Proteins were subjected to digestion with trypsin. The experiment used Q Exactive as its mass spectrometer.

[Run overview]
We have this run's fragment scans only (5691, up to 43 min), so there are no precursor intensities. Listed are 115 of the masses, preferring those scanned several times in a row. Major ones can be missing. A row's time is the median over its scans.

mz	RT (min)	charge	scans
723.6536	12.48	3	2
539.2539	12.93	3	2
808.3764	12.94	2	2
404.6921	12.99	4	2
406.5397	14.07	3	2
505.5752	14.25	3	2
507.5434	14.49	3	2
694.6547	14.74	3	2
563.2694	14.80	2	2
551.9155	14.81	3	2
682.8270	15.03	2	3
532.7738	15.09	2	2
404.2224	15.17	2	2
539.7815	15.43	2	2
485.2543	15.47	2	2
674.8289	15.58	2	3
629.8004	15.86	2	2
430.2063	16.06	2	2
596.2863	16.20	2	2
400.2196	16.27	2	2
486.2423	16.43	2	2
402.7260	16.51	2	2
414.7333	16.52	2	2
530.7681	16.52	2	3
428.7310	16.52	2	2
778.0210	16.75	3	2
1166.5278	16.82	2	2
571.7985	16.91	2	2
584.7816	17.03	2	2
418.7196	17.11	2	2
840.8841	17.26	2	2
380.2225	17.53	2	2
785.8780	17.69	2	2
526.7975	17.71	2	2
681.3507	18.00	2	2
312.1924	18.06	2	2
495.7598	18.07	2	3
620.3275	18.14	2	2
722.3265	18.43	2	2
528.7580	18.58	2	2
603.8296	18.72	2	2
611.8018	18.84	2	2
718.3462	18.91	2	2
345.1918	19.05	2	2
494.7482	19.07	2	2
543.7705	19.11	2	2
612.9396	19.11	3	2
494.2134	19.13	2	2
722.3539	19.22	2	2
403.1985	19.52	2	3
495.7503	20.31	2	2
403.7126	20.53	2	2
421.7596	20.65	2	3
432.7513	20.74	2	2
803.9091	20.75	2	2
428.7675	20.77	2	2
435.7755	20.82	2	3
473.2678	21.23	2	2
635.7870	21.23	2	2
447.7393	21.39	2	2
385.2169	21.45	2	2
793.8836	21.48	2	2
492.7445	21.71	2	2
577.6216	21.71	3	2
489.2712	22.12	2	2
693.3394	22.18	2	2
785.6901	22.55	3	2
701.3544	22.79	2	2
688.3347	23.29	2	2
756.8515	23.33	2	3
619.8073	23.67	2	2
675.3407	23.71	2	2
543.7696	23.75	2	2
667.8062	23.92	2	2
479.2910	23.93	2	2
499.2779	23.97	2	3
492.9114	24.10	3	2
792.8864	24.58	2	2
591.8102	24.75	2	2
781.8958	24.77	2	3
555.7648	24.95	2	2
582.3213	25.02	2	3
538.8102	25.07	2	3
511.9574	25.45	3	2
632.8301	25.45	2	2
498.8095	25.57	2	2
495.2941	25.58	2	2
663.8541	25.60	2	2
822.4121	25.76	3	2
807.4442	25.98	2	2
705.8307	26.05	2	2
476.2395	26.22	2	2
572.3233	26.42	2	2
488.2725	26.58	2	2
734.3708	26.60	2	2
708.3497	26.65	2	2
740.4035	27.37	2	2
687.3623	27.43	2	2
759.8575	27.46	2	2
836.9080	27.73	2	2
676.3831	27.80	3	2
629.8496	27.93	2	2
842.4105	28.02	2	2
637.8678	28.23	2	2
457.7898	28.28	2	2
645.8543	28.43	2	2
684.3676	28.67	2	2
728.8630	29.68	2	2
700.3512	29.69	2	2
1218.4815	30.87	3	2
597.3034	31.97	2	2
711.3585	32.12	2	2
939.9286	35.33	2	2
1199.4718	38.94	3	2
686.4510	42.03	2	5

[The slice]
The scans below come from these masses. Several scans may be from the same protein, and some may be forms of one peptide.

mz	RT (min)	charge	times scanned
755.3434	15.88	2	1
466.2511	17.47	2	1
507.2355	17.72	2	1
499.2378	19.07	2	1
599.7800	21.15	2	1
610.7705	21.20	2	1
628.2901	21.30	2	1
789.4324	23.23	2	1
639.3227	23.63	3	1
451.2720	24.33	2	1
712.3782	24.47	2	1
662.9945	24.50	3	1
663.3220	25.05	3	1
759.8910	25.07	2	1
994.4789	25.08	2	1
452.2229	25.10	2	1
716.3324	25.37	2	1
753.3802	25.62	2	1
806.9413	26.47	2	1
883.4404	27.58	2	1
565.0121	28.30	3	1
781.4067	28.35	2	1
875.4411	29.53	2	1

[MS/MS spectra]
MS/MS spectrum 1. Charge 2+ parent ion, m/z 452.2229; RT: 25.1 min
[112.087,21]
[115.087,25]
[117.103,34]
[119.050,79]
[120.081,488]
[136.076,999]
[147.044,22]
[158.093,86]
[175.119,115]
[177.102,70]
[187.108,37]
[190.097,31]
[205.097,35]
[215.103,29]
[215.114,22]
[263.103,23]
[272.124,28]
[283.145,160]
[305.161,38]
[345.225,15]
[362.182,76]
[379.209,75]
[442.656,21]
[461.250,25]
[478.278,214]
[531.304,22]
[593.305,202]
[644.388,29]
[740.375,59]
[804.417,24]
Fragment ions: imm R-NH3 = 112.087, imm F = 120.081, imm Y = 136.076, y1-NH3 = 158.093, y1 = 175.119, GF-CO internal = 177.102, DV-CO internal = 187.108, GF internal = 205.097, DV internal = 215.103, FD internal = 263.103, DVG internal = 272.124, a2 = 283.145, y2-NH3 = 305.161, y3-NH3 = 362.182, y3 = 379.209, y4-NH3 = 461.250, y4 = 478.278, y5 = 593.305, y6 = 740.375
Suggested sequence: YFDVGFR
Probability correct: 0.99
Other candidates: nothing close

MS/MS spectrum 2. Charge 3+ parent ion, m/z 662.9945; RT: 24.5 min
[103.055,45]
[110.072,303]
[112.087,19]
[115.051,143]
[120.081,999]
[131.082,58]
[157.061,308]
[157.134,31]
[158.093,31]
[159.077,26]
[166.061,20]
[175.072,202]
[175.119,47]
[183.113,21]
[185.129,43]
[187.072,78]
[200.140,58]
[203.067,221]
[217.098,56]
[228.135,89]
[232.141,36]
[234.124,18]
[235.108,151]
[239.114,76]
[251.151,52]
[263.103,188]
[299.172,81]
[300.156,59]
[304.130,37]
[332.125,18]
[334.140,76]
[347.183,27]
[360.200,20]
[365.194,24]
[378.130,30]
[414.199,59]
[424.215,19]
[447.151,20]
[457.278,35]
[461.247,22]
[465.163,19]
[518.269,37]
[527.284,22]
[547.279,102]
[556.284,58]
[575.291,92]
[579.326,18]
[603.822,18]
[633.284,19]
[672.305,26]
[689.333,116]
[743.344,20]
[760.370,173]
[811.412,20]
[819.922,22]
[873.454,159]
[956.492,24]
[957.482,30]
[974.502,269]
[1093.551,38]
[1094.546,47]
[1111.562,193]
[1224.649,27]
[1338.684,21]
Fragment ions: imm H = 110.072, imm R-NH3 = 112.087, GG internal = 115.051, imm F = 120.081, GT-CO internal = 131.082, AL-CO internal = 157.134, y1-NH3 = 158.093, GT internal = 159.077, a2 = 175.072, y1 = 175.119, AL internal = 185.129, DA internal = 187.072, LN-CO internal = 200.140, b2 = 203.067, LN internal = 228.135, y2 = 232.141, DF-CO internal = 235.108, HT internal = 239.114, IH internal = 251.151, DF internal = 263.103, ALN internal = 299.172, DAL internal = 300.156, b3-H2O = 332.125, FDA internal = 334.140, y3 = 360.200, NIH internal = 365.194, DFD internal = 378.130, DALN internal = 414.199, b4-H2O = 447.151, y4 = 461.247, b4 = 465.163, y5 = 518.269, y11-H2O(2+) = 547.279, y11(2+) = 556.284, y6 = 575.291, y12-H2O(2+) = 603.822, y7-NH3 = 672.305, y7 = 689.333, y8-NH3 = 743.344, y8 = 760.370, y9 = 873.454, y10-H2O = 956.492, y10-NH3 = 957.482, y10 = 974.502, y11-H2O = 1093.551, y11-H2O 13C = 1094.546, y11 = 1111.562, y12 = 1224.649, y13 = 1338.684
Suggested sequence: SDFDALNIHTLANGGTQGR
Probability correct: 0.99
Other candidates: nothing close

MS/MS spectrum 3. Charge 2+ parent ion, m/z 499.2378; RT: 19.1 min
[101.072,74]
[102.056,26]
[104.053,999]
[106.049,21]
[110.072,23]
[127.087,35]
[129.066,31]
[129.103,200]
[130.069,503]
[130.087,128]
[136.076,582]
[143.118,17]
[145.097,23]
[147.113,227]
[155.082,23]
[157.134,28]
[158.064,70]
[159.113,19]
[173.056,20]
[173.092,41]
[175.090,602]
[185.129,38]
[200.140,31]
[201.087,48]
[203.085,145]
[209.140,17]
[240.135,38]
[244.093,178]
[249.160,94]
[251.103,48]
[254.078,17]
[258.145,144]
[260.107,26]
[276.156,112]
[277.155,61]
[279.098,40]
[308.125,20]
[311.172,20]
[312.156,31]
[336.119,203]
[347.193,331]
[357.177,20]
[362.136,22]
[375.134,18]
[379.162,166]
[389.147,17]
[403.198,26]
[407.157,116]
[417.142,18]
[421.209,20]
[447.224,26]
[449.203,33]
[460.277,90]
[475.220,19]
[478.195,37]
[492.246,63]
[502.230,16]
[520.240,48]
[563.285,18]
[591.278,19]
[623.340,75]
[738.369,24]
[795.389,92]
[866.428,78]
Fragment ions: AG-CO internal = 101.072, imm E = 102.056, imm M = 104.053, AG internal = 129.066, y1-H2O = 129.103, y1-NH3 = 130.087, imm Y = 136.076, y1 = 147.113, IA-CO internal = 157.134, GD internal = 173.056, AE-CO internal = 173.092, a2 = 175.090, IA internal = 185.129, AE internal = 201.087, b2 = 203.085, AGD internal = 244.093, YI-CO internal = 249.160, DY-CO internal = 251.103, y2-H2O = 258.145, b3 = 260.107, y2 = 276.156, YI internal = 277.155, DY internal = 279.098, GDY internal = 336.119, y3 = 347.193, b4 = 375.134, AGDY internal = 407.157, GDYI internal = 449.203, y4 = 460.277, y5 = 623.340, y6 = 738.369, y7 = 795.389, y8 = 866.428
Suggested sequence: MAGDYIAEK
Probability correct: 0.99
Other candidates: nothing close

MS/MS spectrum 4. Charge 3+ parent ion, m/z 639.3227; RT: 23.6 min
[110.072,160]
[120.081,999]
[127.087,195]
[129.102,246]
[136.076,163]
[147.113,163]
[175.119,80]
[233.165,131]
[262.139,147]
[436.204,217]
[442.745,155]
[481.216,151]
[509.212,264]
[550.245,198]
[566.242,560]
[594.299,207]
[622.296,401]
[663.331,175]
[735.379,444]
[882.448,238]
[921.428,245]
Fragment ions: imm H = 110.072, imm F = 120.081, y1-H2O = 129.102, y1 = 147.113, y2 = 262.139, y4 = 436.204, a5 = 481.216, b5 = 509.212, y5 = 550.245, a6 = 594.299, b6 = 622.296, y6 = 663.331, b7 = 735.379, b8 = 882.448, y9 = 921.428
Suggested sequence: AADNHLIFIGSNINSSDK
Probability correct: 0.99
Other candidates: nothing close

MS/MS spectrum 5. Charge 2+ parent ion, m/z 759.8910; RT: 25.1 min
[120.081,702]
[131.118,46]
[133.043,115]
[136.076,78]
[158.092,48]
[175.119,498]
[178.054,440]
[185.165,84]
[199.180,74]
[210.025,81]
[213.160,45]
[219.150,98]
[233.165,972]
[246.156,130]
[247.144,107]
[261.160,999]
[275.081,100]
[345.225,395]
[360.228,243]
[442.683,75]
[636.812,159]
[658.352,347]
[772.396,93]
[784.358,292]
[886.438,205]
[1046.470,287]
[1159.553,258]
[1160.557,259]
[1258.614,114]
Fragment ions: imm F = 120.081, imm C(cam) = 133.043, y1-NH3 = 158.092, y1 = 175.119, VL-CO internal = 185.165, VL internal = 213.160, FV-CO internal = 219.150, a2 = 233.165, y2 = 246.156, FV internal = 247.144, b2 = 261.160, C[Carbamidomethyl]N internal = 275.081, y3 = 345.225, b3 = 360.228, y6 = 658.352, y7 = 772.396, y8 = 886.438, y9 = 1046.470, y10 = 1159.553, y10 13C = 1160.557, y11 = 1258.614
Suggested sequence: IFVLC[Carbamidomethyl]NNPTDVAR
Probability correct: 0.99
Other candidates: nothing close

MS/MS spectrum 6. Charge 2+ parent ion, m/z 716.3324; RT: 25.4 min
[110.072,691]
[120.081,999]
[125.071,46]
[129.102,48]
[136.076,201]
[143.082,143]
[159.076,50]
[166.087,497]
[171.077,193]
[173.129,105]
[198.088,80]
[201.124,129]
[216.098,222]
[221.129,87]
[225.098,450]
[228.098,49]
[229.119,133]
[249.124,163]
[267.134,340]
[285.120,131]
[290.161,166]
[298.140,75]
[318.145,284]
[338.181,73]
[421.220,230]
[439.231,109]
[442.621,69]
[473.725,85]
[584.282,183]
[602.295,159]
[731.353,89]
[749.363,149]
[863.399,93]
Fragment ions: imm H = 110.072, imm F = 120.081, imm Y = 136.076, TG internal = 159.076, y1 = 166.087, SL-CO internal = 173.129, NT-H2O internal = 198.088, SL internal = 201.124, NT internal = 216.098, b2 = 225.098, y2-H2O = 249.124, y2 = 267.134, b3 = 338.181, b4-H2O = 421.220, b4 = 439.231, b8-H2O(2+) = 473.725, b5-H2O = 584.282, b5 = 602.295, b6-H2O = 731.353, b6 = 749.363, b7 = 863.399
Suggested sequence: HSLTYFNTGGSTF
Probability correct: 0.99
Other candidates: nothing close

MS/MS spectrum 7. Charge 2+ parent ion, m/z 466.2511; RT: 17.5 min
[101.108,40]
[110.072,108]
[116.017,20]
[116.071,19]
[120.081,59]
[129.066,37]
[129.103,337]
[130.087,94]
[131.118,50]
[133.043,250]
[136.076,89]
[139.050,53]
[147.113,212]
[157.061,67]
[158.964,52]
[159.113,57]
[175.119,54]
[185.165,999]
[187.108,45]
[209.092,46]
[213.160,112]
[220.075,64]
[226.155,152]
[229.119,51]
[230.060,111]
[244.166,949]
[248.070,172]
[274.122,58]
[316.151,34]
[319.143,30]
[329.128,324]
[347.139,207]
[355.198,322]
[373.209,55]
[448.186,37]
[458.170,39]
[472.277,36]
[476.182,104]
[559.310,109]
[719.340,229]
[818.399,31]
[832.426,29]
Fragment ions: imm K = 101.108, y1-H2O = 129.103, y1-NH3 = 130.087, imm C(cam) = 133.043, y1 = 147.113, SV-CO internal = 159.113, a2 = 185.165, SV internal = 187.108, b2 = 213.160, C[Carbamidomethyl]S-CO internal = 220.075, y2-H2O = 226.155, VE internal = 229.119, C[Carbamidomethyl]S-H2O internal = 230.060, y2 = 244.166, C[Carbamidomethyl]S internal = 248.070, IC[Carbamidomethyl] internal = 274.122, SVE internal = 316.151, C[Carbamidomethyl]SV-H2O internal = 329.128, C[Carbamidomethyl]SV internal = 347.139, y3-H2O = 355.198, y3 = 373.209, y4 = 472.277, C[Carbamidomethyl]SVE internal = 476.182, y5 = 559.310, y6 = 719.340, y7 = 832.426
Suggested sequence: VIC[Carbamidomethyl]SVEPK
Probability correct: 0.99
Other candidates: nothing close

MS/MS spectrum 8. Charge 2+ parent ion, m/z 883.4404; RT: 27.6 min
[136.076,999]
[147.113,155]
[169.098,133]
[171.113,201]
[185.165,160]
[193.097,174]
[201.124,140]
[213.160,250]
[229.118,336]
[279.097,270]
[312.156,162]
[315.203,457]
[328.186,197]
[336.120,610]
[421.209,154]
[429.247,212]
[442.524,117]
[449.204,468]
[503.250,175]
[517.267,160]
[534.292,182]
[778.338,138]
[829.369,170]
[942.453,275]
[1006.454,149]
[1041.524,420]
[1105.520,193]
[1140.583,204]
Fragment ions: imm Y = 136.076, y1 = 147.113, PA internal = 169.098, b2 = 171.113, LV-CO internal = 185.165, y2-NH3 = 201.124, LV internal = 213.160, DL internal = 229.118, YD internal = 279.097, y3 = 315.203, DLV internal = 328.186, GYD internal = 336.120, a4 = 421.209, y4 = 429.247, b4 = 449.204, y7 = 778.338, y8-CH4SO = 829.369, y9-CH4SO = 942.453, y9 = 1006.454, y10-CH4SO = 1041.524, y10 = 1105.520
Suggested sequence: LGYDLVVLDSM[Oxidation]DNPAK
Probability correct: 0.99
Other candidates: nothing close

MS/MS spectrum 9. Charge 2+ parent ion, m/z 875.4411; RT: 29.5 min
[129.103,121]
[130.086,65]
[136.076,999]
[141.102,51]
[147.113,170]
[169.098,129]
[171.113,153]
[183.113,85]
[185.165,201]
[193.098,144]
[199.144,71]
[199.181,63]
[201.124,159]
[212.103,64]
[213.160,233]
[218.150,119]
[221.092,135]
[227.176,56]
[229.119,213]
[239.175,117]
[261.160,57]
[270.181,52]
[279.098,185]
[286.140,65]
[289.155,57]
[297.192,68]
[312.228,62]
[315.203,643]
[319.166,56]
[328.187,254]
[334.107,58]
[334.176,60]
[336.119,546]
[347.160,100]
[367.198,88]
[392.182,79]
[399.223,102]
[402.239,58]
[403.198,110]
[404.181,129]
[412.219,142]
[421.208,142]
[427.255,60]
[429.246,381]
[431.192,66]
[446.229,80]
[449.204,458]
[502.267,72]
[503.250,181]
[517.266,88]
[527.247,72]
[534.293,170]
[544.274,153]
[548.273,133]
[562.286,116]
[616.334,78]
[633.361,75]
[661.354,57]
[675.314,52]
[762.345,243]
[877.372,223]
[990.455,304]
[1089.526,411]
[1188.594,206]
Against scan 8, the neutral mass is about 16.00 Da lighter. The peaks in common include scan 8's b2, b4, y1, y3 and y4. Moved by the same mass: that scan's y7 to 762.345, y9 to 990.455, y10 to 1089.526.
Fragment ions: y1-H2O = 129.103, y1-NH3 = 130.086, imm Y = 136.076, PA-CO internal = 141.102, y1 = 147.113, PA internal = 169.098, b2 = 171.113, LV-CO internal = 185.165, GY-CO internal = 193.098, VV internal = 199.144, y2-NH3 = 201.124, NP internal = 212.103, LV internal = 213.160, y2 = 218.150, GY internal = 221.092, DL internal = 229.119, YD internal = 279.098, y3-H2O = 297.192, LVV internal = 312.228, y3 = 315.203, DLV internal = 328.187, DSM internal = 334.107, b3 = 334.176, GYD internal = 336.119, YDL internal = 392.182, y4-NH3 = 412.219, a4 = 421.208, DLVV internal = 427.255, y4 = 429.246, b4-H2O = 431.192, b4 = 449.204, y5-NH3 = 527.247, a5 = 534.293, y5 = 544.274, b5 = 562.286, a6 = 633.361, b6 = 661.354, y6 = 675.314, y7 = 762.345, y8 = 877.372, y9 = 990.455, y10 = 1089.526, y11 = 1188.594
Suggested sequence: LGYDLVVLDSMDNPAK
Probability correct: 0.99
Other candidates: nothing close

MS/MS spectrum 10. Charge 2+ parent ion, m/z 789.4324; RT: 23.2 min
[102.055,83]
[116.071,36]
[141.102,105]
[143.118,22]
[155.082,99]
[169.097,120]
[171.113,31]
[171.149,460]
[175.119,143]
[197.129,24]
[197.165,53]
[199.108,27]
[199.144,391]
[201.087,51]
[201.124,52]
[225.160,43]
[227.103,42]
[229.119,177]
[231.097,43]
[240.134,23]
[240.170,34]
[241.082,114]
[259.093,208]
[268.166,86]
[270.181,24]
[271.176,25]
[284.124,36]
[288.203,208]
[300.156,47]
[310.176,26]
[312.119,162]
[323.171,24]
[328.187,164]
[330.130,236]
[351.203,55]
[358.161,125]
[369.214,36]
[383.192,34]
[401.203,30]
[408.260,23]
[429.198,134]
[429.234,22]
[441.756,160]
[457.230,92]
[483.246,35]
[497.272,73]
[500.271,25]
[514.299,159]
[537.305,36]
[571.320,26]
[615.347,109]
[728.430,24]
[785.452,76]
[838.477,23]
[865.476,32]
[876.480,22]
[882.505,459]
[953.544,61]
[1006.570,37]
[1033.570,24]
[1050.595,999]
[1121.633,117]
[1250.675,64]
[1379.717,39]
Fragment ions: imm E = 102.055, AP-CO internal = 141.102, GI-CO internal = 143.118, PG internal = 155.082, AP internal = 169.097, GI internal = 171.113, a2 = 171.149, y1 = 175.119, TP internal = 199.108, b2 = 199.144, EA internal = 201.087, VE-CO internal = 201.124, PE internal = 227.103, VE internal = 229.119, EE-CO internal = 231.097, APA internal = 240.134, EE-H2O internal = 241.082, EE internal = 259.093, PGI internal = 268.166, y2-NH3 = 271.176, y2 = 288.203, b3-H2O = 310.176, EEA-H2O internal = 312.119, PAPG internal = 323.171, b3 = 328.187, EEA internal = 330.130, VEE internal = 358.161, PGIT internal = 369.214, VEEA internal = 429.198, a4 = 429.234, y8(2+) = 441.756, b4 = 457.230, y4-NH3 = 497.272, y4 = 514.299, PAPGIT internal = 537.305, y5 = 615.347, y6 = 728.430, y7 = 785.452, y8-NH3 = 865.476, y8 = 882.505, y9 = 953.544, y10-NH3 = 1033.570, y10 = 1050.595, y11 = 1121.633, y12 = 1250.675, y13 = 1379.717
Suggested sequence: VVEEAPAPGITPEIR
Probability correct: 0.99
Other candidates: nothing close

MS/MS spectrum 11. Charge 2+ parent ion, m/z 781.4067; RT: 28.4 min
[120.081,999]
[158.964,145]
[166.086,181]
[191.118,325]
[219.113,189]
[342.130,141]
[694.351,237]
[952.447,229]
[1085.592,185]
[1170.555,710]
Fragment ions: imm F = 120.081, y1 = 166.086, a2 = 191.118, b2 = 219.113, PED internal = 342.130, PVRPED internal = 694.351, y9 = 1085.592, b11 = 1170.555
Suggested sequence: FASGNPVRPEDIIF
Probability correct: 0.90
Other candidates: nothing close

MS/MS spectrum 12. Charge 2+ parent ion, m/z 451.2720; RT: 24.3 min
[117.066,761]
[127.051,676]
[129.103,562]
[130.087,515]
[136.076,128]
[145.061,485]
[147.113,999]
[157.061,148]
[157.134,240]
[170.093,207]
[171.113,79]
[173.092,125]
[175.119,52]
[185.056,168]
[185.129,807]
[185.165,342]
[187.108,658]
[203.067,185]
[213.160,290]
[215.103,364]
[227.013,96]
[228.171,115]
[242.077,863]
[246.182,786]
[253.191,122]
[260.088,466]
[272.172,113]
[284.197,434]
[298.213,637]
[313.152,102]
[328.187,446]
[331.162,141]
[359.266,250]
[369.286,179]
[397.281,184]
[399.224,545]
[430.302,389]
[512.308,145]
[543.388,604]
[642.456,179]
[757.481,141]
Fragment ions: a2 = 117.066, b2-H2O = 127.051, y1-H2O = 129.103, y1-NH3 = 130.087, b2 = 145.061, y1 = 147.113, LA-CO internal = 157.134, SD-H2O internal = 185.056, LA internal = 185.129, VL-CO internal = 185.165, DV-CO internal = 187.108, SD internal = 203.067, VL internal = 213.160, DV internal = 215.103, y2-H2O = 228.171, b3-H2O = 242.077, y2 = 246.182, b3 = 260.088, VLA internal = 284.197, LAL internal = 298.213, DVL internal = 328.187, y3 = 359.266, VLAL internal = 397.281, DVLA internal = 399.224, y4 = 430.302, y5 = 543.388, y6 = 642.456, y7 = 757.481
Suggested sequence: GSDVLALVK
Probability correct: 0.99
Other candidates: nothing close

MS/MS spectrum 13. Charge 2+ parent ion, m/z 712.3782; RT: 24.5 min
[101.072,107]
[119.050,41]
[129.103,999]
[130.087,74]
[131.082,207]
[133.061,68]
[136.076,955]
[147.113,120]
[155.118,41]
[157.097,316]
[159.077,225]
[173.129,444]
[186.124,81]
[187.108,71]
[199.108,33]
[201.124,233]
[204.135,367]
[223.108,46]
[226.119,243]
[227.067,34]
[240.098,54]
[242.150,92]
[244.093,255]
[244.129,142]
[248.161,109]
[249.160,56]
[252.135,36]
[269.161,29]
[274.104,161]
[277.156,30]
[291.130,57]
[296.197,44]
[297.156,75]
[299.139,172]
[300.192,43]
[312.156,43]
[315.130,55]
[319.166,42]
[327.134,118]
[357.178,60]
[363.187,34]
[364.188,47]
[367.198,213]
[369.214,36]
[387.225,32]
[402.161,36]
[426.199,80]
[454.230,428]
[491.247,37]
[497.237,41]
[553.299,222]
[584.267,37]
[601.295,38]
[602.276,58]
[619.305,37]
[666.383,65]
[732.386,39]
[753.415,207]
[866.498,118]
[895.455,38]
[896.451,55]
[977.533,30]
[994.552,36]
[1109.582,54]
Fragment ions: imm Q = 101.072, a2 = 129.103, y1-NH3 = 130.087, SA-CO internal = 131.082, imm Y = 136.076, y1 = 147.113, b2 = 157.097, SA internal = 159.077, LS-CO internal = 173.129, y2-H2O = 186.124, y2-NH3 = 187.108, LS internal = 201.124, y2 = 204.135, b3-H2O = 226.119, QL internal = 242.150, DQ internal = 244.093, b3 = 244.129, SAD internal = 274.104, b4-H2O = 297.156, SIV internal = 300.192, ADQ internal = 315.130, DQL internal = 357.178, y3 = 367.198, SIVS internal = 387.225, SADQ internal = 402.161, y4 = 454.230, y5 = 553.299, y6 = 666.383, y7 = 753.415, y8 = 866.498, y9-NH3 = 977.533, y9 = 994.552, y10 = 1109.582
Suggested sequence: GVSADQLSIVSYGK
Probability correct: 0.99
Other candidates: nothing close

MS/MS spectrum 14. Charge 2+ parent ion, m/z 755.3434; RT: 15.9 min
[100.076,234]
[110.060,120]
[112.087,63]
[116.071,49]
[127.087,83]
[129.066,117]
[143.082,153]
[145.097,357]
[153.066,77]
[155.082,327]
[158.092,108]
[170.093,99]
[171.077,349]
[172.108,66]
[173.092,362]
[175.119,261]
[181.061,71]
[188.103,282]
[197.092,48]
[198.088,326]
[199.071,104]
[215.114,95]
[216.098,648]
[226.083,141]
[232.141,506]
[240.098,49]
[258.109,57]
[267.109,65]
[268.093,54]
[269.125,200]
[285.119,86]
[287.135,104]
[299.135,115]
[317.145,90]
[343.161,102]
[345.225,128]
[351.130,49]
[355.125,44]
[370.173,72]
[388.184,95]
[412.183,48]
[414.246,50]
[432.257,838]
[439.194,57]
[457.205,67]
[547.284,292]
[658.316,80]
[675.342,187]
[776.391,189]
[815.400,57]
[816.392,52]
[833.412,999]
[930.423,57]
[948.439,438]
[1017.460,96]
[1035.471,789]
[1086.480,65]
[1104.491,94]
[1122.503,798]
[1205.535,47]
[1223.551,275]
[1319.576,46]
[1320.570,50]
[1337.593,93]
Fragment ions: imm R-NH3 = 112.087, a2 = 145.097, b2-H2O = 155.082, y1-NH3 = 158.092, b2 = 173.092, y1 = 175.119, TN-CO internal = 188.103, TN-H2O internal = 198.088, y2-NH3 = 215.114, TN internal = 216.098, y2 = 232.141, b3-H2O = 269.125, b3 = 287.135, TNT-H2O internal = 299.135, TNT internal = 317.145, y3 = 345.225, b4-H2O = 370.173, b4 = 388.184, y4-H2O = 414.246, y4 = 432.257, b5-H2O = 457.205, y5 = 547.284, y6-NH3 = 658.316, y6 = 675.342, y7 = 776.391, y8-H2O = 815.400, y8-NH3 = 816.392, y8 = 833.412, y9-H2O = 930.423, y9 = 948.439, y10-H2O = 1017.460, y10 = 1035.471, y11-H2O = 1104.491, y11 = 1122.503, y12-H2O = 1205.535, y12 = 1223.551, y13-H2O = 1319.576, y13-NH3 = 1320.570, y13 = 1337.593
Suggested sequence: ATNTSSDGTQDSIGR
Probability correct: 0.99
Other candidates: nothing close

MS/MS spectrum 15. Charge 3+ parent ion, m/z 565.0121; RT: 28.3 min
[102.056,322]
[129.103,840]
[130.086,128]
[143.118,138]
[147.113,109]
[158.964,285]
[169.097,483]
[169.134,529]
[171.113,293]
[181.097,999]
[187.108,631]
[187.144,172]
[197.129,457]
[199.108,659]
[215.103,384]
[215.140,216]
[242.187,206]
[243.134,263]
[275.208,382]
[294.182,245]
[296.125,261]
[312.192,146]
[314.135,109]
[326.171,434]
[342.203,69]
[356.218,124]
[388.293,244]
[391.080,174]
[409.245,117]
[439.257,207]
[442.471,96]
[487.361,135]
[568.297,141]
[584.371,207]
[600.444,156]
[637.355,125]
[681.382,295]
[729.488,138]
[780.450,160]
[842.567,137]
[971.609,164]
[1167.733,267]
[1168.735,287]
Fragment ions: imm E = 102.056, y1-H2O = 129.103, y1-NH3 = 130.086, y1 = 147.113, a2 = 187.108, b2 = 215.103, y2 = 275.208, PTI-H2O internal = 294.182, DPT-H2O internal = 296.125, PTI internal = 312.192, DPT internal = 314.135, PVE internal = 326.171, VEL internal = 342.203, LEL internal = 356.218, y3 = 388.293, PTIP internal = 409.245, IPVE internal = 439.257, y4 = 487.361, PVELE internal = 568.297, y10(2+) = 584.371, y5 = 600.444, PTIPVE internal = 637.355, PVELEL internal = 681.382, y6 = 729.488, y7 = 842.567, y8 = 971.609, y10 = 1167.733, y10 13C = 1168.735
Suggested sequence: VDPTIPVELELVIKK
Probability correct: 0.99
Other candidates: nothing close

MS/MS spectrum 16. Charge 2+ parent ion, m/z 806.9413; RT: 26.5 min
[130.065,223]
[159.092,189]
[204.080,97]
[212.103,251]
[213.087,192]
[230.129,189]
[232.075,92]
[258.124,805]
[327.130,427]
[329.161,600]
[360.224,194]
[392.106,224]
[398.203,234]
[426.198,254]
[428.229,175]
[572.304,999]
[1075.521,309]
Fragment ions: imm W = 159.092, PD internal = 213.087, a2 = 230.129, b2 = 258.124, PDN internal = 327.130, b3 = 329.161, y3 = 360.224, VPDN internal = 426.198, b4 = 428.229, y5 = 572.304
Suggested sequence: AWAVLATTAGVPDNVK
Probability correct: 0.90
Other candidates: nothing close

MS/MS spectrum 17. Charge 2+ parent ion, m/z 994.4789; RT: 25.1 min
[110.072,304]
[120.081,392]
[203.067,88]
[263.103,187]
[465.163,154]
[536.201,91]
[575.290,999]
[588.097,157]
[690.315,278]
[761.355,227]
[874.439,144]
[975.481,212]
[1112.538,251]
Relative to scan 2, the neutral mass is about 0.98 Da heavier. Recurring here: scan 2's b2, b4 and y6. Shifted by that mass: that scan's y7 to 690.315, y8 to 761.355, y9 to 874.439, y10 to 975.481, y11 to 1112.538.
Fragment ions: imm H = 110.072, imm F = 120.081, b2 = 203.067, DF internal = 263.103, b4 = 465.163, b5 = 536.201, y6 = 575.290, y7 = 690.315, y8 = 761.355, y9 = 874.439, y10 = 975.481, y11 = 1112.538
Suggested sequence: SDFDALNIHTLAN[Deamidated]GGTQGR
Probability correct: 0.99
Other candidates: nothing close

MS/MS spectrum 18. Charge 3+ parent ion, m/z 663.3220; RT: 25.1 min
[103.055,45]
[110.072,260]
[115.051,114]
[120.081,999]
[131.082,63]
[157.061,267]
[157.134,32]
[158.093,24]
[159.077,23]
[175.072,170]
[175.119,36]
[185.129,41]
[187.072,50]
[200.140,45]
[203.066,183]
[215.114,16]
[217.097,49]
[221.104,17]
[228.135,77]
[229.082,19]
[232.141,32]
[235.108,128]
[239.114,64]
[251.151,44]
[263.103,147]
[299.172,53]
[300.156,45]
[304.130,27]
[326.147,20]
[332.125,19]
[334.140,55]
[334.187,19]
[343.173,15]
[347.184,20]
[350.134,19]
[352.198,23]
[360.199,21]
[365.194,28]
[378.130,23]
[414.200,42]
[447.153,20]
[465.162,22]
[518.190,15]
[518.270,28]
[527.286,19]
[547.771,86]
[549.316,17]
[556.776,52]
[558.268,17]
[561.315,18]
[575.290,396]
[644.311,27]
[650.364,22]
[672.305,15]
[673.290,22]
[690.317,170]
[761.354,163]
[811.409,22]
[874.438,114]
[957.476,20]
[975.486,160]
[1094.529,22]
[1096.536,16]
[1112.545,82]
Same neutral mass as scan 17, in a different charge state and at about the same time. The peaks in common include that scan's b2, b4, y6, y7, y8, y9, y10 and y11.
Fragment ions: imm H = 110.072, GG internal = 115.051, imm F = 120.081, GT-CO internal = 131.082, AL-CO internal = 157.134, y1-NH3 = 158.093, GT internal = 159.077, a2 = 175.072, y1 = 175.119, AL internal = 185.129, DA internal = 187.072, LN-CO internal = 200.140, b2 = 203.066, y2-NH3 = 215.114, HT-H2O internal = 221.104, LN internal = 228.135, y2 = 232.141, DF-CO internal = 235.108, HT internal = 239.114, IH internal = 251.151, DF internal = 263.103, ALN internal = 299.172, DAL internal = 300.156, b3-H2O = 332.125, FDA internal = 334.140, IHT-H2O internal = 334.187, y3-NH3 = 343.173, b3 = 350.134, IHT internal = 352.198, y3 = 360.199, NIH internal = 365.194, DFD internal = 378.130, DALN internal = 414.200, b4-H2O = 447.153, b4 = 465.162, b5-H2O = 518.190, y5 = 518.270, y11-H2O(2+) = 547.771, y11(2+) = 556.776, y6-NH3 = 558.268, y6 = 575.290, y7-H2O = 672.305, y7-NH3 = 673.290, y7 = 690.317, y8 = 761.354, y9 = 874.438, y10-H2O = 957.476, y10 = 975.486, y11-H2O = 1094.529, y11 = 1112.545
Suggested sequence: SDFDALNIHTLAN[Deamidated]GGTQGR
Probability correct: 0.99
Other candidates: nothing close

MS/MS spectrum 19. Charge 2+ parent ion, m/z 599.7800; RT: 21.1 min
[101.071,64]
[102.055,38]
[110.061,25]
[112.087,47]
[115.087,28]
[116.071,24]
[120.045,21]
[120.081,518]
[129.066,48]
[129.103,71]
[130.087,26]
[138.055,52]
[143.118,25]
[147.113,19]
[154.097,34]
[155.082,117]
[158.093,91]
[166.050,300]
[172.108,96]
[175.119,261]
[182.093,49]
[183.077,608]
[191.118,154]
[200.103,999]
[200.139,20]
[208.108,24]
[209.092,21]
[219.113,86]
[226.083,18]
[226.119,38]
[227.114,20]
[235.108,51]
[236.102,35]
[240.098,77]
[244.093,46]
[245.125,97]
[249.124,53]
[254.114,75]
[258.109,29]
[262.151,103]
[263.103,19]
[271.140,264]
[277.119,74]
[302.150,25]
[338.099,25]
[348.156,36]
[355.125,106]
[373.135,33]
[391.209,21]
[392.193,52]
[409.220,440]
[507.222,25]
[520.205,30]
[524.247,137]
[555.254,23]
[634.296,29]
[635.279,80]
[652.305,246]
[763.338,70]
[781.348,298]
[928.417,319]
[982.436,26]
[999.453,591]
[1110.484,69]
Fragment ions: imm Q = 101.071, imm E = 102.055, imm R-NH3 = 112.087, imm F = 120.081, y1-NH3 = 158.093, a2 = 172.108, y1 = 175.119, b2-H2O = 182.093, b2-NH3 = 183.077, AF-CO internal = 191.118, b2 = 200.103, AF internal = 219.113, FS internal = 235.108, EQ-H2O internal = 240.098, QD internal = 244.093, y2-NH3 = 245.125, FE-CO internal = 249.124, b3-NH3 = 254.114, EQ internal = 258.109, y2 = 262.151, DF internal = 263.103, b3 = 271.140, FE internal = 277.119, AFE internal = 348.156, EQD-H2O internal = 355.125, EQD internal = 373.135, y3-H2O = 391.209, y3-NH3 = 392.193, y3 = 409.220, y4-NH3 = 507.222, FEQD internal = 520.205, y4 = 524.247, y9-H2O(2+) = 555.254, y5-H2O = 634.296, y5-NH3 = 635.279, y5 = 652.305, y6-H2O = 763.338, y6 = 781.348, y7 = 928.417, y8-NH3 = 982.436, y8 = 999.453, y9-NH3 = 1110.484
Suggested sequence: AQAFEQDFSR
Probability correct: 0.99
Other candidates: nothing close

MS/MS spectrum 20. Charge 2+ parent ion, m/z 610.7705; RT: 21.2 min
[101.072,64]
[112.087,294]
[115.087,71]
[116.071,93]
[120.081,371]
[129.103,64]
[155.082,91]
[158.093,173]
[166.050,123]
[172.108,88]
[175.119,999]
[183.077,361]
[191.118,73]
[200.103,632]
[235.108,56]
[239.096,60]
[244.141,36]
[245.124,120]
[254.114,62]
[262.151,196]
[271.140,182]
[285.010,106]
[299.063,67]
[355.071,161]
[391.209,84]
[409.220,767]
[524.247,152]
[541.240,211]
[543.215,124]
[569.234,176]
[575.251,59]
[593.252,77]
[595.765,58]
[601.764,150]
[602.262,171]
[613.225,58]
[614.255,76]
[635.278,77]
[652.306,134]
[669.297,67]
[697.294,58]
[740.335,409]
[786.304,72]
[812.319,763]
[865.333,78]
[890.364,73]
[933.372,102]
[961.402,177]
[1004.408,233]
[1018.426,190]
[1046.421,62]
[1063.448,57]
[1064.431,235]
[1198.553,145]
Against scan 19, the neutral mass is about 21.98 Da heavier. The peaks in common include that scan's b2, b3, y1, y2, y3, y4 and y5.
Fragment ions: imm Q = 101.072, imm R-NH3 = 112.087, imm F = 120.081, y1-NH3 = 158.093, a2 = 172.108, y1 = 175.119, b2-NH3 = 183.077, b2 = 200.103, FS internal = 235.108, y2-H2O = 244.141, y2-NH3 = 245.124, b3-NH3 = 254.114, y2 = 262.151, b3 = 271.140, y3-H2O = 391.209, y3 = 409.220, y4 = 524.247, a5 = 541.240, b5 = 569.234, y9(2+) = 575.251, parent-H2O(2+) = 601.764, parent-NH3(2+) = 602.262, y5-NH3 = 635.278, y5 = 652.306, a6 = 669.297, b6 = 697.294, y6-NH3 = 786.304, b7 = 812.319, y7-NH3 = 933.372, y8-NH3 = 1004.408, a9 = 1018.426, b9 = 1046.421
Suggested sequence: AQAFEQDFSR with a sodium ion in place of a proton (+21.982 Da) (unlocalised)
Probability correct: 0.90
Other candidates: nothing close

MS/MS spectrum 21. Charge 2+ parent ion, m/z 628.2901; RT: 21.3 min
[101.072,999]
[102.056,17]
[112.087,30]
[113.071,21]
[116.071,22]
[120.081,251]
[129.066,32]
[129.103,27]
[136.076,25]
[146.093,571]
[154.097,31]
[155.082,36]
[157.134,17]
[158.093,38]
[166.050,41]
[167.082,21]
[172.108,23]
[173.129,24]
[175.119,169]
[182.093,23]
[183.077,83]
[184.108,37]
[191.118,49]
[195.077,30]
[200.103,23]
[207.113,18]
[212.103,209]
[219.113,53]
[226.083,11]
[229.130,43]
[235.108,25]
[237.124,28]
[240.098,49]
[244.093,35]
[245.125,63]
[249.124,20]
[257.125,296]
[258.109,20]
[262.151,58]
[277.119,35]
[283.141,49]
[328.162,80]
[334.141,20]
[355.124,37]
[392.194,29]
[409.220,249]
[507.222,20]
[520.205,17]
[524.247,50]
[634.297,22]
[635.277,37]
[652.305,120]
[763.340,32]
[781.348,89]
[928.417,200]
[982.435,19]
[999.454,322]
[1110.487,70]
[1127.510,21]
Relative to scan 19, this peptide measures about 57.02 Da heavier. Shared peaks include that scan's y1, y2, y3, y4, y5, y6, y7 and y8. Shifted by that mass: scan 19's b2 to 257.125, b3 to 328.162.
Fragment ions: a1 = 101.072, imm E = 102.056, imm R-NH3 = 112.087, imm F = 120.081, b1 = 129.066, y1-NH3 = 158.093, QA-CO internal = 172.108, y1 = 175.119, AF-CO internal = 191.118, QA internal = 200.103, FS-CO internal = 207.113, AF internal = 219.113, a2 = 229.130, FS internal = 235.108, b2-NH3 = 240.098, QD internal = 244.093, y2-NH3 = 245.125, FE-CO internal = 249.124, b2 = 257.125, EQ internal = 258.109, y2 = 262.151, FE internal = 277.119, b3 = 328.162, y3-NH3 = 392.194, y3 = 409.220, y4-NH3 = 507.222, FEQD internal = 520.205, y4 = 524.247, y5-H2O = 634.297, y5-NH3 = 635.277, y5 = 652.305, y6-H2O = 763.340, y6 = 781.348, y7 = 928.417, y8-NH3 = 982.435, y8 = 999.454, y9-NH3 = 1110.487, y9 = 1127.510
Suggested sequence: [Carbamidomethyl]-AQAFEQDFSR
Probability correct: 0.90
Other candidates: nothing close

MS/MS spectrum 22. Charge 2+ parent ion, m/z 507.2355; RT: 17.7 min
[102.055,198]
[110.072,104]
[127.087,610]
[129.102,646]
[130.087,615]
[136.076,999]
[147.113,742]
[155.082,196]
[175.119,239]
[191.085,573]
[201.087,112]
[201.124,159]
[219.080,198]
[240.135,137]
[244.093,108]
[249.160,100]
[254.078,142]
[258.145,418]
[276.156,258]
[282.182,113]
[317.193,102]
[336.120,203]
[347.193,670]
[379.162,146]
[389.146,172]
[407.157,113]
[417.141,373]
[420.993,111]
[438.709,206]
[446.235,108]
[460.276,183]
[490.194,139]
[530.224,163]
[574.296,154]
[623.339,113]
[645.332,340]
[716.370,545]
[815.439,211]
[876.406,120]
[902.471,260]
Compared with scan 3, this peptide measures about 16.00 Da heavier. Recurring here: scan 3's y1, y2, y3, y4 and y5. Moved by the same mass: that scan's b2 to 219.080.
Fragment ions: imm E = 102.055, y1-H2O = 129.102, y1-NH3 = 130.087, imm Y = 136.076, y1 = 147.113, b2-CH4SO = 155.082, a2 = 191.085, AE internal = 201.087, b2 = 219.080, AGD internal = 244.093, y2-H2O = 258.145, y2 = 276.156, GDY internal = 336.120, y3 = 347.193, AGDY internal = 407.157, y4 = 460.276, b5-CH4SO = 490.194, y5 = 623.339
Suggested sequence: M[Oxidation]AGDYIAEK
Probability correct: 0.99
Other candidates: nothing close

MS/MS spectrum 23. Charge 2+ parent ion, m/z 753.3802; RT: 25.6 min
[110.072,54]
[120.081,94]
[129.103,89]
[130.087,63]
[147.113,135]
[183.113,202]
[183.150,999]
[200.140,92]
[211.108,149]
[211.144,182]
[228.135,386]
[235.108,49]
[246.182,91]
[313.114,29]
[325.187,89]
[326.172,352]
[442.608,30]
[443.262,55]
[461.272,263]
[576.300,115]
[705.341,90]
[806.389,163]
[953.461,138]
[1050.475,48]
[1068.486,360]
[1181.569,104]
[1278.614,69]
Fragment ions: imm F = 120.081, y1-H2O = 129.103, y1-NH3 = 130.087, y1 = 147.113, PI-CO internal = 183.150, a2 = 200.140, b2-NH3 = 211.108, PI internal = 211.144, b2 = 228.135, y2 = 246.182, b3 = 325.187, PID internal = 326.172, y5-H2O = 443.262, y5 = 461.272, y6 = 576.300, y7 = 705.341, y8 = 806.389, y9 = 953.461, y10-H2O = 1050.475, y10 = 1068.486, y11 = 1181.569, y12 = 1278.614
Suggested sequence: LNPIDFTEDGGTVK
Probability correct: 0.99
Other candidates: nothing close

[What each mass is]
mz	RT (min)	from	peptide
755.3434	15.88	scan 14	ATNTSSDGTQDSIGR
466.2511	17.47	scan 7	VIC[Carbamidomethyl]SVEPK
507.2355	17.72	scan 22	M[Oxidation]AGDYIAEK
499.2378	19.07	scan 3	MAGDYIAEK
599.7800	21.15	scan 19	AQAFEQDFSR
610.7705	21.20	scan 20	AQAFEQDFSR, carrying a sodium ion in place of a proton (+21.982 Da) at an undetermined site
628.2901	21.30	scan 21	[Carbamidomethyl]-AQAFEQDFSR
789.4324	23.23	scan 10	VVEEAPAPGITPEIR
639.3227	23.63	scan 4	AADNHLIFIGSNINSSDK
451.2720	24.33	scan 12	GSDVLALVK
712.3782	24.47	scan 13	GVSADQLSIVSYGK
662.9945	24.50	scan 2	SDFDALNIHTLANGGTQGR
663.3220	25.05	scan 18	SDFDALNIHTLAN[Deamidated]GGTQGR
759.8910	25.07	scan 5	IFVLC[Carbamidomethyl]NNPTDVAR
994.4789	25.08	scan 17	SDFDALNIHTLAN[Deamidated]GGTQGR
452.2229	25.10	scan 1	YFDVGFR
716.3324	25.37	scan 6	HSLTYFNTGGSTF
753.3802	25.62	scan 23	LNPIDFTEDGGTVK
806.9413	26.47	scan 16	AWAVLATTAGVPDNVK
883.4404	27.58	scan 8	LGYDLVVLDSM[Oxidation]DNPAK
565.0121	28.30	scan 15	VDPTIPVELELVIKK
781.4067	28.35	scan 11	FASGNPVRPEDIIF
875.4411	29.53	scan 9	LGYDLVVLDSMDNPAK